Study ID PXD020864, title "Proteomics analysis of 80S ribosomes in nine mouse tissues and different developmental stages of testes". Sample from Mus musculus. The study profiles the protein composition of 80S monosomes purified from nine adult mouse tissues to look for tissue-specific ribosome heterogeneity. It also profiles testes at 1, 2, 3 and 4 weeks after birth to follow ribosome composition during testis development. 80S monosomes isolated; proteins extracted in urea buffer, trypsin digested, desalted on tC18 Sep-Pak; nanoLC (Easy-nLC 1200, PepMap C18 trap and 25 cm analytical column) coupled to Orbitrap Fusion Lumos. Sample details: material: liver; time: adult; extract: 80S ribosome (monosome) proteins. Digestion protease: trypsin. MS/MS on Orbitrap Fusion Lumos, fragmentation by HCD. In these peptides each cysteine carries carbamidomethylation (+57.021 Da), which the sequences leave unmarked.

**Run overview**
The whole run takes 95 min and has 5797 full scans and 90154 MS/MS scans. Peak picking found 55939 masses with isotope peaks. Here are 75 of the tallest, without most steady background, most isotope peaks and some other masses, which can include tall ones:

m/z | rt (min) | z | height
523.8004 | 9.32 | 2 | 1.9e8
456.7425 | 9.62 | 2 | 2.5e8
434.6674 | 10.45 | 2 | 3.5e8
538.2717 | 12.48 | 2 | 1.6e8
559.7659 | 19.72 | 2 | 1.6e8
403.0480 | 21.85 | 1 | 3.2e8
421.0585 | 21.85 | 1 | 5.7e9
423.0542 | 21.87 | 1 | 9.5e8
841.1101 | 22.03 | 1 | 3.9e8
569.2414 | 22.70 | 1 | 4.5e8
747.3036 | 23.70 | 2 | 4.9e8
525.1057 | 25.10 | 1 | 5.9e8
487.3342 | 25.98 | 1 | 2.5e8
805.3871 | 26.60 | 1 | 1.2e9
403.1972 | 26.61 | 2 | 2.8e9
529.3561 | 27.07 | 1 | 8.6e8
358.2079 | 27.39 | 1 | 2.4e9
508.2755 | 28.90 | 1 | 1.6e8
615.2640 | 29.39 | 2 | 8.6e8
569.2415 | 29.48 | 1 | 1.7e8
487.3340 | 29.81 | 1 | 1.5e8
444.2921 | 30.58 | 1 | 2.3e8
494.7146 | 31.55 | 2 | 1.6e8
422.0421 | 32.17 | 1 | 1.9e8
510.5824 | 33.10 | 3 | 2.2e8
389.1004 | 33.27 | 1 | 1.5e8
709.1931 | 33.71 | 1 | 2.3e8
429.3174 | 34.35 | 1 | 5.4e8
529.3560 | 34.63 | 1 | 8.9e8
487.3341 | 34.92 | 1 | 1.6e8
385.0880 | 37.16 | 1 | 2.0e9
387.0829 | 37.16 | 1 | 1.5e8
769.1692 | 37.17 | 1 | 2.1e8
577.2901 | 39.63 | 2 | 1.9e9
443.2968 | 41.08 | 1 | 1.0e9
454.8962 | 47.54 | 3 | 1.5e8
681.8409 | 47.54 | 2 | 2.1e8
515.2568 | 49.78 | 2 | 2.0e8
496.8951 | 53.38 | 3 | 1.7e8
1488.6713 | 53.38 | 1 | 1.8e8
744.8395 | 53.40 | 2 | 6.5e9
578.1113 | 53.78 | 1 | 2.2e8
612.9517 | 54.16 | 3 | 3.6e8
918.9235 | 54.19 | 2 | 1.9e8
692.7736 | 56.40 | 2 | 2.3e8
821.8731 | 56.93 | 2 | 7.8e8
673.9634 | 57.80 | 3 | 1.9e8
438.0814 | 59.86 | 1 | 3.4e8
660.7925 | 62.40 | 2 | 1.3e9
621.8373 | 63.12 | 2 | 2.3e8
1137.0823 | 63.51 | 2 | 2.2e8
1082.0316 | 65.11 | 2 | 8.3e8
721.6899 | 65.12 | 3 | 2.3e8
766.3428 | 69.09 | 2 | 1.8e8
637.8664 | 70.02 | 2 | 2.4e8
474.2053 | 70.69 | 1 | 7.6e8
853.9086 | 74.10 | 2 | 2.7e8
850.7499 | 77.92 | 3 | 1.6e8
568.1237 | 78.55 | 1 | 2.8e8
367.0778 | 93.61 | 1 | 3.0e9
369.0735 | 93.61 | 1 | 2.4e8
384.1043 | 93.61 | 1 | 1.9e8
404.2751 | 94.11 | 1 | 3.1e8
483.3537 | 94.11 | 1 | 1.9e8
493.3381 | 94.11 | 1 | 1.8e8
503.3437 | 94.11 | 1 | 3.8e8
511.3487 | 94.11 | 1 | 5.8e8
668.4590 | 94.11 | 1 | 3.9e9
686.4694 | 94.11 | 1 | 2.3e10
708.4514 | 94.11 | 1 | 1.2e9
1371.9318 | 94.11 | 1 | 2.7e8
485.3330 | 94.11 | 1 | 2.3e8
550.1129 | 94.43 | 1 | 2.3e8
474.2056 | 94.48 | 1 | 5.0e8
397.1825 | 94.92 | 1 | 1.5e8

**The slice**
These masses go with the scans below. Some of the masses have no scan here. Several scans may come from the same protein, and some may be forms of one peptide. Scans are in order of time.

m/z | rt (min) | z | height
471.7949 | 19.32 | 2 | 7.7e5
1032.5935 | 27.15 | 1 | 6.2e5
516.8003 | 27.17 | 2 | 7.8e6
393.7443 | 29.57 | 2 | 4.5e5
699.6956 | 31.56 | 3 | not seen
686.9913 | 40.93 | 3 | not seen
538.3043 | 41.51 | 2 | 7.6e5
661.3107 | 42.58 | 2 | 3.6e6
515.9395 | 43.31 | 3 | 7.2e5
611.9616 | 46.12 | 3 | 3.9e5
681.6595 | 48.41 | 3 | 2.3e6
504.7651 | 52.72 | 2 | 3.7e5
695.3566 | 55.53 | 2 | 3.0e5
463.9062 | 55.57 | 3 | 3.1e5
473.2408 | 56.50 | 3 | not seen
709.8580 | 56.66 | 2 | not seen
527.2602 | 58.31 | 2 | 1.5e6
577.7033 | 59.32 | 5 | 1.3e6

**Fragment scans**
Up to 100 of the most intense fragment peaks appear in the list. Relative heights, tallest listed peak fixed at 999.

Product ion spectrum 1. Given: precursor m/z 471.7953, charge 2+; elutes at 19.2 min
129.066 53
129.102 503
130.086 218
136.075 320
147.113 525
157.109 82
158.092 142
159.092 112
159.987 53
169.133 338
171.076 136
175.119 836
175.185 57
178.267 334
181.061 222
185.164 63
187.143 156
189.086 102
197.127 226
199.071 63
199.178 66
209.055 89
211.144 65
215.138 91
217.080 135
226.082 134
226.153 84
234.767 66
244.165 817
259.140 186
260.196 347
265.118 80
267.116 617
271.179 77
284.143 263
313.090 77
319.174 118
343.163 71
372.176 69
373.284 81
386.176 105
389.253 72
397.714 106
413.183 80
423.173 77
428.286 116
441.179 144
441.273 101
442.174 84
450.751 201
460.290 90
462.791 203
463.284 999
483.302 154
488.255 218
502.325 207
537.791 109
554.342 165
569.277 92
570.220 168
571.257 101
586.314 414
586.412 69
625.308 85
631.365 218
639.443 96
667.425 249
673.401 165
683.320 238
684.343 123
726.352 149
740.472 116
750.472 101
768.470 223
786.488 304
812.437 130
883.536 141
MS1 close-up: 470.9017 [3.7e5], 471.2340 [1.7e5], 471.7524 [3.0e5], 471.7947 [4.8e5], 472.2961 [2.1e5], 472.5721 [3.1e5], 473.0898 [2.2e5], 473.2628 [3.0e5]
Leading candidate: RLNVALTR - 99%
From: Regulator of nonsense transcripts 1 (Upf1, Q9EPU0) (or a close relative)
Matched peaks:
157.109,y1-H2O
158.092,y1-NH3
175.119,y1
259.140,y2-NH3
271.179,y5-H2O²⁺
389.253,y3
460.290,y4
462.791,precursor-H2O²⁺
463.284,precursor-NH3²⁺
483.302,b4
554.342,b5
667.425,b6
673.401,y6
750.472,b7-H2O
768.470,b7
786.488,y7

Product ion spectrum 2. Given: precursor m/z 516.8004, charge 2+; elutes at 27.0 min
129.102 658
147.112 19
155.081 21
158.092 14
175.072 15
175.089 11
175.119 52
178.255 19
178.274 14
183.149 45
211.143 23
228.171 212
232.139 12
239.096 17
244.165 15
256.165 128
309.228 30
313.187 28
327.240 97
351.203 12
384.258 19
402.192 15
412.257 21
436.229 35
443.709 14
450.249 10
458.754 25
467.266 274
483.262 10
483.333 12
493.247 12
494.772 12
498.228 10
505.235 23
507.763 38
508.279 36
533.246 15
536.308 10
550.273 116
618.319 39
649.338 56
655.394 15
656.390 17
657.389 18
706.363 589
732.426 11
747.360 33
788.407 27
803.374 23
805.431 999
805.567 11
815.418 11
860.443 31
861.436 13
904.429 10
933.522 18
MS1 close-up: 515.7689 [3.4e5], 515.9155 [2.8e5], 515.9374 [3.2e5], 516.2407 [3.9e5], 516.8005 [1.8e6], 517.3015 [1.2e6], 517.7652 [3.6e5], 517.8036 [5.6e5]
Leading candidate: VKVGVNGFGR - 99%
From: Glyceraldehyde-3-phosphate dehydrogenase (Gapdh, P16858)
Matched peaks:
158.092,y1-NH3
175.119,y1
211.143,b2-NH3
228.171,b2
232.139,y2
256.165,internal VGV
309.228,b3-H2O
327.240,b3
384.258,b4
436.229,y4
458.754,y9-NH3²⁺
467.266,y9²⁺
483.333,b5
508.279,precursor-NH3²⁺
533.246,y5-NH3
550.273,y5
649.338,y6
706.363,y7
788.407,y8-NH3
805.431,y8
933.522,y9

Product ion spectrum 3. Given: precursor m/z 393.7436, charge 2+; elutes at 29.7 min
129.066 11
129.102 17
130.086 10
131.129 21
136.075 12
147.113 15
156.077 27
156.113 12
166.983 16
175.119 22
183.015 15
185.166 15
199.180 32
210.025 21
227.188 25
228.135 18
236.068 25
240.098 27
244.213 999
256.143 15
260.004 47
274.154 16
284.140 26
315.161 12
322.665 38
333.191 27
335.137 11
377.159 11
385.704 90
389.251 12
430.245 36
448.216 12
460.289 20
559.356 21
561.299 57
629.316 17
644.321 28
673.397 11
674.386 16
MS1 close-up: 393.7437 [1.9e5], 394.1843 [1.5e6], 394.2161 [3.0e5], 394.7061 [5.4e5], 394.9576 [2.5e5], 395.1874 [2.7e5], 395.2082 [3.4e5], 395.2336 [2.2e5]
Relative to scan 1, the neutral mass is about 156.10 Da lighter. Shared peaks include that scan's y1, y3, y4 and y6.
Leading candidate: LNVALTR - 90%
From: Regulator of nonsense transcripts 1 (Upf1, Q9EPU0) (or a close relative)
Matched peaks:
175.119,y1
228.135,b2
389.251,y3
460.289,y4
559.356,y5
673.397,y6

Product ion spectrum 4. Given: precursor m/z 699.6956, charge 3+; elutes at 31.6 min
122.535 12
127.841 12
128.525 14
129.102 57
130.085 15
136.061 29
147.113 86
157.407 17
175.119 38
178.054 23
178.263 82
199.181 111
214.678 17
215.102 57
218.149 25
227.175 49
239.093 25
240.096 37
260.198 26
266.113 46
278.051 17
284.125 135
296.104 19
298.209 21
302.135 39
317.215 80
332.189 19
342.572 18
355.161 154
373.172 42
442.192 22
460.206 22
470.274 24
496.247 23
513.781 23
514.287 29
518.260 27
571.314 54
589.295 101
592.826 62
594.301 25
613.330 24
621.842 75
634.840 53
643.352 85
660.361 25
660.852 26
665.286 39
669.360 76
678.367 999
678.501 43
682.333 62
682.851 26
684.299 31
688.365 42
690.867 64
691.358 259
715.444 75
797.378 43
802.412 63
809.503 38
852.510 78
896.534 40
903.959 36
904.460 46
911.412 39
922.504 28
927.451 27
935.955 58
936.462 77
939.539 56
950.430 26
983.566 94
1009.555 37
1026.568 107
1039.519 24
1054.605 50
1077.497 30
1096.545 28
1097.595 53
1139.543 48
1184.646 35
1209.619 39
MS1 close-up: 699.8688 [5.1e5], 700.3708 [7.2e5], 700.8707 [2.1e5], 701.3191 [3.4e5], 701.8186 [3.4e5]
Leading candidate: IIAAKDHASIQM(ox)NVAEVDR - 90%
From: Small ribosomal subunit protein eS21 (Rps21, Q9CQR2)
Matched peaks:
175.119,y1
199.181,a2
227.175,b2
298.209,b3
518.260,y4
589.295,y5
678.367,precursor-CH4SO³⁺
688.365,y6
802.412,y7
903.959,y17-CH4SO²⁺
904.460,b17²⁺
927.451,y17-NH3²⁺
935.955,y17²⁺
936.462,y17²⁺+i
1077.497,y9

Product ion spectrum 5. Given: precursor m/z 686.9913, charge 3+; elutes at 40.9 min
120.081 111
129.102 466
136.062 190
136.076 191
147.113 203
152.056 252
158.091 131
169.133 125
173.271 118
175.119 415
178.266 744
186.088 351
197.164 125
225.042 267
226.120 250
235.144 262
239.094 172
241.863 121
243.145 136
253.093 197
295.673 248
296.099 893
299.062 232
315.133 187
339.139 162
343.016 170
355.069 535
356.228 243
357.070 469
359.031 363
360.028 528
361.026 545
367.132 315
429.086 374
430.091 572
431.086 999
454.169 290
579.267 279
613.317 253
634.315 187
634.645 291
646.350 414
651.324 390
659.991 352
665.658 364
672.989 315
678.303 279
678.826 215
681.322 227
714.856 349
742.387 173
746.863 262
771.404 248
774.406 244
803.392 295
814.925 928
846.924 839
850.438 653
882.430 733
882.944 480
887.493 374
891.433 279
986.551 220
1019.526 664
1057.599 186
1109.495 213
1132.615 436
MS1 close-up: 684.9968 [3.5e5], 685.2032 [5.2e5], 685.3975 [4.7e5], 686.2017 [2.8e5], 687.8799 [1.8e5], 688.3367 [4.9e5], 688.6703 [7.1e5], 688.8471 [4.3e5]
Leading candidate: (carb)-DHASIQM(ox)NVAEVDRTTGR - 35%
From: Small ribosomal subunit protein eS21 (Rps21, Q9CQR2), if the peptide is right
Matched peaks:
158.091,y1-NH3
175.119,y1
295.673,y5²⁺
296.099,b2
339.139,a3
367.132,b3
454.169,b4
634.315,y17³⁺
634.645,y17³⁺+i
665.658,precursor-CH4SO³⁺
681.322,precursor-NH3³⁺
746.863,y13²⁺
814.925,y15-CH4SO²⁺
846.924,y15²⁺
850.438,y16-CH4SO²⁺
882.430,y16²⁺

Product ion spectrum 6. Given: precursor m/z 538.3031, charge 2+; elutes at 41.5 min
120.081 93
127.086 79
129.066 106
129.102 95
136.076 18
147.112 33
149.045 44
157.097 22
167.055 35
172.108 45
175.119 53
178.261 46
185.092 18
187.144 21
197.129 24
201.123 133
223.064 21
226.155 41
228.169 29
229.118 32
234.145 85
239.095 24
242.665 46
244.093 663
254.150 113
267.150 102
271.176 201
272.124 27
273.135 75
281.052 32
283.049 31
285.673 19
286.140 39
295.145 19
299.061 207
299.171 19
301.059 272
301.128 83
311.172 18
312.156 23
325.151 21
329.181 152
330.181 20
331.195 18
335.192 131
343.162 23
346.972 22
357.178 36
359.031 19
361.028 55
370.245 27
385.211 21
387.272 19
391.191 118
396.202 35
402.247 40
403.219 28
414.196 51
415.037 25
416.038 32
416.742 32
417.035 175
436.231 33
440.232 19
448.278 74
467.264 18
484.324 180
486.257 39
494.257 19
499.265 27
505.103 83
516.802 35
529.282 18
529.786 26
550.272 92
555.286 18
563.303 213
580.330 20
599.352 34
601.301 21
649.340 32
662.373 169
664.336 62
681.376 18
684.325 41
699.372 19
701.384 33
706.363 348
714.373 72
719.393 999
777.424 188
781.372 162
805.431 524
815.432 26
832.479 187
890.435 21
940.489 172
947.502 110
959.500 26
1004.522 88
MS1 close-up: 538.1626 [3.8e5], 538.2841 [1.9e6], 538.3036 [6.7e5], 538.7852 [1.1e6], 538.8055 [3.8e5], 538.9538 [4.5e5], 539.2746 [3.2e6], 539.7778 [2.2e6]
Relative to scan 2, the neutral mass is about 43.01 Da heavier. Shared peaks include scan 2's y1, y4, y5, y6, y7, y8 and y9²⁺. Moved by the same mass: that scan's b2 to 271.176, b3 to 370.245.
Leading candidate: (carb)-VKVGVNGFGR - 55% or VK(carb)VGVNGFGR - 30%
Positional isomers that this scan does not fully resolve.
From: Glyceraldehyde-3-phosphate dehydrogenase (Gapdh, P16858)
Matched peaks for the first candidate:
120.081,imm F
175.119,y1
254.150,b2-NH3
271.176,b2
370.245,b3
403.219,y8²⁺
436.231,y4
467.264,y9²⁺
529.786,precursor-NH3²⁺
550.272,y5
649.340,y6
706.363,y7
805.431,y8

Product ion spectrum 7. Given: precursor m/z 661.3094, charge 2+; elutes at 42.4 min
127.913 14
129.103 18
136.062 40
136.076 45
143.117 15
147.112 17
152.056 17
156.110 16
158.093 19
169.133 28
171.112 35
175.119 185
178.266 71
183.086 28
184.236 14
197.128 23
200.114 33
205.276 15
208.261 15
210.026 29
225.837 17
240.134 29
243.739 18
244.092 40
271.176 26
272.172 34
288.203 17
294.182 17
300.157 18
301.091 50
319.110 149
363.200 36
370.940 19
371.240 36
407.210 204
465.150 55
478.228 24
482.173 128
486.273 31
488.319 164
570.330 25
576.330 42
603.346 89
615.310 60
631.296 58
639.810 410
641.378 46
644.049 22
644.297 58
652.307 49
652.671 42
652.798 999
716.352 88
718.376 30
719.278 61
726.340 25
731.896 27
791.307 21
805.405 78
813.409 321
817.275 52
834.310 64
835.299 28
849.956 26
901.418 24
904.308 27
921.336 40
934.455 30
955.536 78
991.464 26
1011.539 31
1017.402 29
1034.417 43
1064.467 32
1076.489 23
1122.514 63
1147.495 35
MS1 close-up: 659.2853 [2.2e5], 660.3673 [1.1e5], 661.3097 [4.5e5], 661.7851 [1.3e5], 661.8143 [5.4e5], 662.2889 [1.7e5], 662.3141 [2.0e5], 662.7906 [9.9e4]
Leading candidate: (carb)-RMGESDDSILR - 85%
From: Small ribosomal subunit protein eS21 (Rps21, Q9CQR2)
Matched peaks:
158.093,y1-NH3
175.119,y1
200.114,b1
271.176,y2-NH3
288.203,y2
488.319,y4
603.346,y5
652.307,precursor-H2O²⁺
652.798,precursor-NH3²⁺
718.376,y6
719.278,b6
805.405,y7
817.275,b7-NH3
834.310,b7
904.308,b8-NH3
921.336,b8
934.455,y8
991.464,y9
1017.402,b9-NH3
1034.417,b9
1122.514,y10
1147.495,b10

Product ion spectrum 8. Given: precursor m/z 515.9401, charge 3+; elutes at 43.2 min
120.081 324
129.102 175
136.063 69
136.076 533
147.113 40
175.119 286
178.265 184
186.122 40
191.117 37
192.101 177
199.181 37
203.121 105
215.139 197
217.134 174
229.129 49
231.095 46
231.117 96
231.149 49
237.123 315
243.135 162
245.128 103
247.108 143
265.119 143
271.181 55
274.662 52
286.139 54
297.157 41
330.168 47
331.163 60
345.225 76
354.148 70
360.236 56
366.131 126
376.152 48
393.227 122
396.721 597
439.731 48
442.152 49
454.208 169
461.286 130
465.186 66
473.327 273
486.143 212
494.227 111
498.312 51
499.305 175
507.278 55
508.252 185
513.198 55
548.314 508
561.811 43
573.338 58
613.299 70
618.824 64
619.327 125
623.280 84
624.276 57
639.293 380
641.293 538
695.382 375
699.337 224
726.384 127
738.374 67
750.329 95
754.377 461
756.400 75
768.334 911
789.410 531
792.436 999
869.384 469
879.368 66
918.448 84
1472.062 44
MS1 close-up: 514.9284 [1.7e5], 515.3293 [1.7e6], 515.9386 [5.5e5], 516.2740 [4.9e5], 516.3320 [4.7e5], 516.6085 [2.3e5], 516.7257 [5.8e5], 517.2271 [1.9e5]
Leading candidate: KSDYFIPFSTGKR - 99%
From: Cytochrome P450 2C37 (Cyp2c37, P56654)
Matched peaks:
120.081,imm F
136.076,imm Y
175.119,y1
217.134,internal PF-CO
231.149,y4²⁺
245.128,internal PF
274.662,y5²⁺
331.163,b3
360.236,y3
366.131,internal SDY
396.721,y7²⁺
461.286,y4
494.227,b4
513.198,internal SDYF
548.314,y5
613.299,b11-H2O²⁺
623.280,b5-H2O
624.276,b5-NH3
641.293,b5
695.382,y6
726.384,a6
754.377,b6
792.436,y7
Further peaks fit a co-eluting peptide: YTEMDFAR [z=2] - b2 265.119, y3 393.227, y4 508.252, y5 639.293, y6 768.334, y7 869.384

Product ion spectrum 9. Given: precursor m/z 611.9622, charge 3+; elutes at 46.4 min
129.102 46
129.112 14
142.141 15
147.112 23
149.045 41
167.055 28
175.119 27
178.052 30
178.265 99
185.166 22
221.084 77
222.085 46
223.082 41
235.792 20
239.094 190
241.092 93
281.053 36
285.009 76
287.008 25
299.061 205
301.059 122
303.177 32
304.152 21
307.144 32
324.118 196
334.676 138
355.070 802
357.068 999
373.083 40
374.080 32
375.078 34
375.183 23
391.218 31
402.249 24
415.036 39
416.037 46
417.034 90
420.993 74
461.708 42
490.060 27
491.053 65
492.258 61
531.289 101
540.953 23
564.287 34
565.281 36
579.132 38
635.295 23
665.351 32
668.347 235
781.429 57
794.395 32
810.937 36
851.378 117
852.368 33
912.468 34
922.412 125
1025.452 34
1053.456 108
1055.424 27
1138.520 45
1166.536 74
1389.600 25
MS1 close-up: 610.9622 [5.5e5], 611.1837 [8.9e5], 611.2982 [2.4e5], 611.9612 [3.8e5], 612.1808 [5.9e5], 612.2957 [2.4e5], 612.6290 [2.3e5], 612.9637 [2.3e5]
Leading candidate: SRMPYTDAMIHEVQR - 99%
From: Cytochrome P450 2C37 (Cyp2c37, P56654) (or a close relative)
Matched peaks:
129.112,imm R
175.119,y1
303.177,y2
334.676,y5²⁺
375.183,b3
391.218,y6²⁺
402.249,y3
461.708,b8²⁺
492.258,y8²⁺
531.289,y4
635.295,b5
668.347,y5
781.429,y6
851.378,b7
912.468,y7
922.412,b8
1025.452,a9
1053.456,b9
1166.536,b10

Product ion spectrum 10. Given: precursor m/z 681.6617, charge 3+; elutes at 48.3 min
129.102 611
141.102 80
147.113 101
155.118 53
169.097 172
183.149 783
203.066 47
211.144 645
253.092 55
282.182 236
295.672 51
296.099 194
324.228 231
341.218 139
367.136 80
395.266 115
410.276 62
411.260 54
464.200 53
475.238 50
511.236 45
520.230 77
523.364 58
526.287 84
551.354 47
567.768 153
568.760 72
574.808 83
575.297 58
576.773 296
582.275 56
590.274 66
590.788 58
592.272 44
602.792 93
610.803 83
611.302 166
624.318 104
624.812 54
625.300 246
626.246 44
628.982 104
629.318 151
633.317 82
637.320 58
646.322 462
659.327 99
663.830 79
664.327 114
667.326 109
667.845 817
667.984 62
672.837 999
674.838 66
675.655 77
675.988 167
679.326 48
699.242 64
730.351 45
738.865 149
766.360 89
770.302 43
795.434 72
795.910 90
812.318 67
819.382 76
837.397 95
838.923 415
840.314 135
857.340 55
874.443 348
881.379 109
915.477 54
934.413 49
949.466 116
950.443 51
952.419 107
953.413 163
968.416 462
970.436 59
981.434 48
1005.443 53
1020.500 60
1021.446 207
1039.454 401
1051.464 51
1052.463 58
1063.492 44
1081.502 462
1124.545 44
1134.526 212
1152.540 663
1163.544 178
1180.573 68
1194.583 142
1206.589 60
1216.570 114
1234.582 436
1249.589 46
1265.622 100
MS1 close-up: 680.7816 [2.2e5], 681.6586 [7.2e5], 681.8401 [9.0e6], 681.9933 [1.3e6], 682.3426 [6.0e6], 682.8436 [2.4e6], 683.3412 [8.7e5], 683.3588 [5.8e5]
Leading candidate: unknown

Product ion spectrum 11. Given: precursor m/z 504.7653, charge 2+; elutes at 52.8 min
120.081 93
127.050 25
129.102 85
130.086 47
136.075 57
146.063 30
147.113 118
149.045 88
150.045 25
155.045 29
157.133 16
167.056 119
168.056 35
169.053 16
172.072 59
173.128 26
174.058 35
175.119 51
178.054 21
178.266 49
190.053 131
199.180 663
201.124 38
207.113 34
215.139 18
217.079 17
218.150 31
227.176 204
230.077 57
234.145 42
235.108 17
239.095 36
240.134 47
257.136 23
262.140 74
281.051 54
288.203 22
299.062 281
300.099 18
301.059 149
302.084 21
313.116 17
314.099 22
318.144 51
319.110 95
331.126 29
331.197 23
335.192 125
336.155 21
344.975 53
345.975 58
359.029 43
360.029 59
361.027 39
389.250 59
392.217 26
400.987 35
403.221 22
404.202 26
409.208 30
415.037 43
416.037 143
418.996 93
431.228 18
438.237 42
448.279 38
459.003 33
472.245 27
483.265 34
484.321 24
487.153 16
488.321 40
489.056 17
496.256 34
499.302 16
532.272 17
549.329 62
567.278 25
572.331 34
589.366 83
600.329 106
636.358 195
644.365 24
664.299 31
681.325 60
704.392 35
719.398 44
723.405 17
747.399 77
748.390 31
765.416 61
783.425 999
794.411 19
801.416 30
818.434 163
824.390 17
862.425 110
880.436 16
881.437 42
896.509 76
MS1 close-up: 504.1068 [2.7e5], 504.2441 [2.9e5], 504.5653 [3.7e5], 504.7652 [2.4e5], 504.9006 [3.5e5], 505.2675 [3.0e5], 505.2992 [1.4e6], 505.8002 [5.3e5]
Leading candidate: (carb)-GRFPVFDK - 25%
From: Cytochrome P450 2C37 (Cyp2c37, P56654), if the peptide is right
Matched peaks:
120.081,imm F
129.102,y1-H2O
130.086,y1-NH3
147.113,y1
257.136,b2
262.140,y2
404.202,b3
409.208,y3
496.256,precursor-NH3²⁺
572.331,a5
600.329,b5
719.398,a6
747.399,b6
862.425,b7

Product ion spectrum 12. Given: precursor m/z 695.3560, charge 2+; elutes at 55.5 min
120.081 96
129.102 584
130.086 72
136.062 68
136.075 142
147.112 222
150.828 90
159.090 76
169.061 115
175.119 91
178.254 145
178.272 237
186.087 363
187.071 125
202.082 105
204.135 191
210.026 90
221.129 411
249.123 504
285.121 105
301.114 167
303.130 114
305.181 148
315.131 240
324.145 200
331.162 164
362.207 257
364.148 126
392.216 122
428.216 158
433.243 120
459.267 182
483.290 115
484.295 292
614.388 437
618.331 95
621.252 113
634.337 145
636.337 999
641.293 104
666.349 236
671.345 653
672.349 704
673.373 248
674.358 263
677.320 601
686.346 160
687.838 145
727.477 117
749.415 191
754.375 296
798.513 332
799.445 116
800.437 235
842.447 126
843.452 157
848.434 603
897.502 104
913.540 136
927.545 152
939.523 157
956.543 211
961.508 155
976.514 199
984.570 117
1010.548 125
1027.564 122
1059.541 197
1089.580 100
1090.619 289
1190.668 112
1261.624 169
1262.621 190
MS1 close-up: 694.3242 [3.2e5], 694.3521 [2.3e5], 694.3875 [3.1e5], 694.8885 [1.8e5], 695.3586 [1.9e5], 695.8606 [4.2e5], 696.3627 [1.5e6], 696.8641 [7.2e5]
Compared with scan 8, the neutral mass is about 156.10 Da lighter. The peaks in common include scan 8's b3, b5 and b6. Shifted by that mass: scan 8's y3 to 204.135 (y2 here), y4 to 305.181 (y3 here), y5 to 392.216 (y4 here), y7 to 636.337 (y6 here).
Leading candidate: KSDYFIPFSTGK - 99%
From: Cytochrome P450 2C37 (Cyp2c37, P56654)
Matched peaks:
120.081,imm F
129.102,y1-H2O
130.086,y1-NH3
136.075,imm Y
147.112,y1
204.135,y2
305.181,y3
331.162,b3
392.216,y4
618.331,y6-H2O
636.337,y6
641.293,b5
686.346,precursor-H2O²⁺
749.415,y7
754.375,b6
1059.541,y9
1261.624,y11
1262.621,y11+i

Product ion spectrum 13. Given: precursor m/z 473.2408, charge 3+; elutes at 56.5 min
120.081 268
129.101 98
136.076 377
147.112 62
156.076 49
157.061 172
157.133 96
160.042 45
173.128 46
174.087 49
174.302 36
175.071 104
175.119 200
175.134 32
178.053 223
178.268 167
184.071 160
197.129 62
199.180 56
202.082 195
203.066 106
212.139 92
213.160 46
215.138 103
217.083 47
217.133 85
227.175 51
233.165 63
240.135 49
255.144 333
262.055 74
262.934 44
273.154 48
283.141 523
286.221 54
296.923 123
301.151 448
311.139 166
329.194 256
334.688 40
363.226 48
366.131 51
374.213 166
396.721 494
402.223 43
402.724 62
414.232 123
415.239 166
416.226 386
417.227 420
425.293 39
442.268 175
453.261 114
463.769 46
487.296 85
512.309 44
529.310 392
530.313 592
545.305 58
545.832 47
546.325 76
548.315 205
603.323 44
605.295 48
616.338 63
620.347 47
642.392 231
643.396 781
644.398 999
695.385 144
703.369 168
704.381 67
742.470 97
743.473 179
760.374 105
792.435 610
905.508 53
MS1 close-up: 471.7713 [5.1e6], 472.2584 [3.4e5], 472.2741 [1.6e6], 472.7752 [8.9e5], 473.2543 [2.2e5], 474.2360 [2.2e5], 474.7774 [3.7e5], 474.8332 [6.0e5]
Compared with scan 8, the neutral mass is about 128.10 Da lighter. Shared peaks include that scan's y1, y5, y6, y7 and y7²⁺. Moved by the same mass: that scan's b3 to 203.066 (b2 here), b4 to 366.131 (b3 here).
Leading candidate: SDYFIPFSTGKR - 99%
From: Cytochrome P450 2C37 (Cyp2c37, P56654)
Matched peaks:
120.081,imm F
136.076,imm Y
175.071,a2
175.119,y1
203.066,b2
366.131,b3
396.721,y7²⁺
453.261,y8²⁺
548.315,y5
695.385,y6
792.435,y7

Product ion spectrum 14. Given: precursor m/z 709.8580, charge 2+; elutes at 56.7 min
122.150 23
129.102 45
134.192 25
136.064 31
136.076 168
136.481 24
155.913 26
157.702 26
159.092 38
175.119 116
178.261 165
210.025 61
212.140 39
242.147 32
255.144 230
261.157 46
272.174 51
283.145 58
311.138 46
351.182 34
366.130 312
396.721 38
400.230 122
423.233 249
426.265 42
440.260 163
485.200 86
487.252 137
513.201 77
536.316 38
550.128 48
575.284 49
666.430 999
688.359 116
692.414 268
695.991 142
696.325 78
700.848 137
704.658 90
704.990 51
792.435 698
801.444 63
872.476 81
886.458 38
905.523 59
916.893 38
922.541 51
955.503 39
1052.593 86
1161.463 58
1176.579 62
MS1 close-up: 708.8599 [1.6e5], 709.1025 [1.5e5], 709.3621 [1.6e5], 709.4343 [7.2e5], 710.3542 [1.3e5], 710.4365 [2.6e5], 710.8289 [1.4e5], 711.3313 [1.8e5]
Leading candidate: SDYFIPFSTGKR selected as M+1 - 55%
From: Cytochrome P450 2C37 (Cyp2c37, P56654), if the peptide is right
Matched peaks:
136.076,imm Y
175.119,y1
366.130,b3
396.721,y7²⁺
485.200,a4
513.201,b4
700.848,precursor-NH3²⁺
792.435,y7
905.523,y8
1052.593,y9

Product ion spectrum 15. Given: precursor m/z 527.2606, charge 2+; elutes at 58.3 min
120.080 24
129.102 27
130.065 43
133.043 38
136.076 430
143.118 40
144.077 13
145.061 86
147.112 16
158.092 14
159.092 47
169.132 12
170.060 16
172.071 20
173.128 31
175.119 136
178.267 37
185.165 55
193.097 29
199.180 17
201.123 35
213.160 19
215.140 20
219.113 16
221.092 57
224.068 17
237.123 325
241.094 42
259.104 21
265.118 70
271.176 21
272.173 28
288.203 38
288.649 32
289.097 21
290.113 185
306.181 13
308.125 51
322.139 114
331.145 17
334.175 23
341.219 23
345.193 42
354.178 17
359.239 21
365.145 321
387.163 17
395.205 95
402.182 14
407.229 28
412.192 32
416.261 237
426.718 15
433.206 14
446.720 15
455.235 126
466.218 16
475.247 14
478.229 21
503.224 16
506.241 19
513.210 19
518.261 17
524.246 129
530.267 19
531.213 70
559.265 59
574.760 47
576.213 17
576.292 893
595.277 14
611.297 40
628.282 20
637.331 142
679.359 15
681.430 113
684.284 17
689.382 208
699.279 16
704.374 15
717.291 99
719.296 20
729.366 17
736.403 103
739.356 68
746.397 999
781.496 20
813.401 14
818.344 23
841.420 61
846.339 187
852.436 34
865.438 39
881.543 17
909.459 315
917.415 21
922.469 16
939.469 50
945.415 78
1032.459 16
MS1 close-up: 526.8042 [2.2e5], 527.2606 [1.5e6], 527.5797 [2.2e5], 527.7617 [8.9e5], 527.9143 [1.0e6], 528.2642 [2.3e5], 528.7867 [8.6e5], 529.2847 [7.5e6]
Leading candidate: (carb)-TYGICGAIR - 90%
From: Small ribosomal subunit protein eS21 (Rps21, Q9CQR2)
Matched peaks:
133.043,imm C(cam)
136.076,imm Y
145.061,b1
158.092,y1-NH3
175.119,y1
193.097,internal YG-CO
221.092,internal YG
271.176,y2-NH3
288.203,y2
288.649,y5²⁺
289.097,internal CGA
290.113,b2-H2O
308.125,b2
331.145,internal GIC
334.175,internal YGI
345.193,y6²⁺
359.239,y3
365.145,b3
402.182,internal ICGA
416.261,y4
446.720,y8-NH3²⁺
455.235,y8²⁺
478.229,b4
559.265,y5-NH3
576.292,y5
689.382,y6
729.366,y7-NH3
746.397,y7
909.459,y8

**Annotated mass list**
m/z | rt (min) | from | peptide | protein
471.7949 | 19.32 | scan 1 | RLNVALTR | Upf1 (or a close relative)
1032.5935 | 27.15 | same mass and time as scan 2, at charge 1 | VKVGVNGFGR | Gapdh
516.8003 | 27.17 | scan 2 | VKVGVNGFGR | Gapdh
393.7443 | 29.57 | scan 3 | LNVALTR | Upf1 (or a close relative)
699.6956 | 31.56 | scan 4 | IIAAKDHASIQM(ox)NVAEVDR | Rps21
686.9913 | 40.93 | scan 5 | (carb)-DHASIQM(ox)NVAEVDRTTGR (only a guess) | Rps21, if the peptide is right
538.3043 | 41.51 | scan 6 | (carb)-VKVGVNGFGR (site uncertain) | Gapdh
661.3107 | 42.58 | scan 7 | (carb)-RMGESDDSILR | Rps21
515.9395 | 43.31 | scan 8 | KSDYFIPFSTGKR | Cyp2c37
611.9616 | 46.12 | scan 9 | SRMPYTDAMIHEVQR | Cyp2c37 (or a close relative)
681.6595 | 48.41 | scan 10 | unknown | -
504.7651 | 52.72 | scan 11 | (carb)-GRFPVFDK (only a guess) | Cyp2c37, if the peptide is right
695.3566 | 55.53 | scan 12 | KSDYFIPFSTGK | Cyp2c37
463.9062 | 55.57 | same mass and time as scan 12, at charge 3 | KSDYFIPFSTGK | Cyp2c37
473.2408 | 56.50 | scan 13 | SDYFIPFSTGKR | Cyp2c37
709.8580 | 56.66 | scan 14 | SDYFIPFSTGKR selected as M+1 (uncertain) | Cyp2c37, if the peptide is right
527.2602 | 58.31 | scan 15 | (carb)-TYGICGAIR | Rps21
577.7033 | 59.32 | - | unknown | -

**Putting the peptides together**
- Scans 1 and 3: 2 peptides of Regulator of nonsense transcripts 1 (Upf1, Q9EPU0). These scans cover residues 864-871 of its 1124 residues. Each could also come from a close relative.
- Scans 4, 7 and 15: 3 peptides of Small ribosomal subunit protein eS21 (Rps21, Q9CQR2). These scans cover residues 23-41 and 52-71 of its 83 residues. Scan 5 may belong here too.
- Scans 8, 9, 12 and 13: 4 peptides of Cytochrome P450 2C37 (Cyp2c37, P56654). These scans cover residues 343-357 and 421-433 of its 490 residues. 1 of the peptides could also come from a close relative. Scans 11 and 14 may belong here too.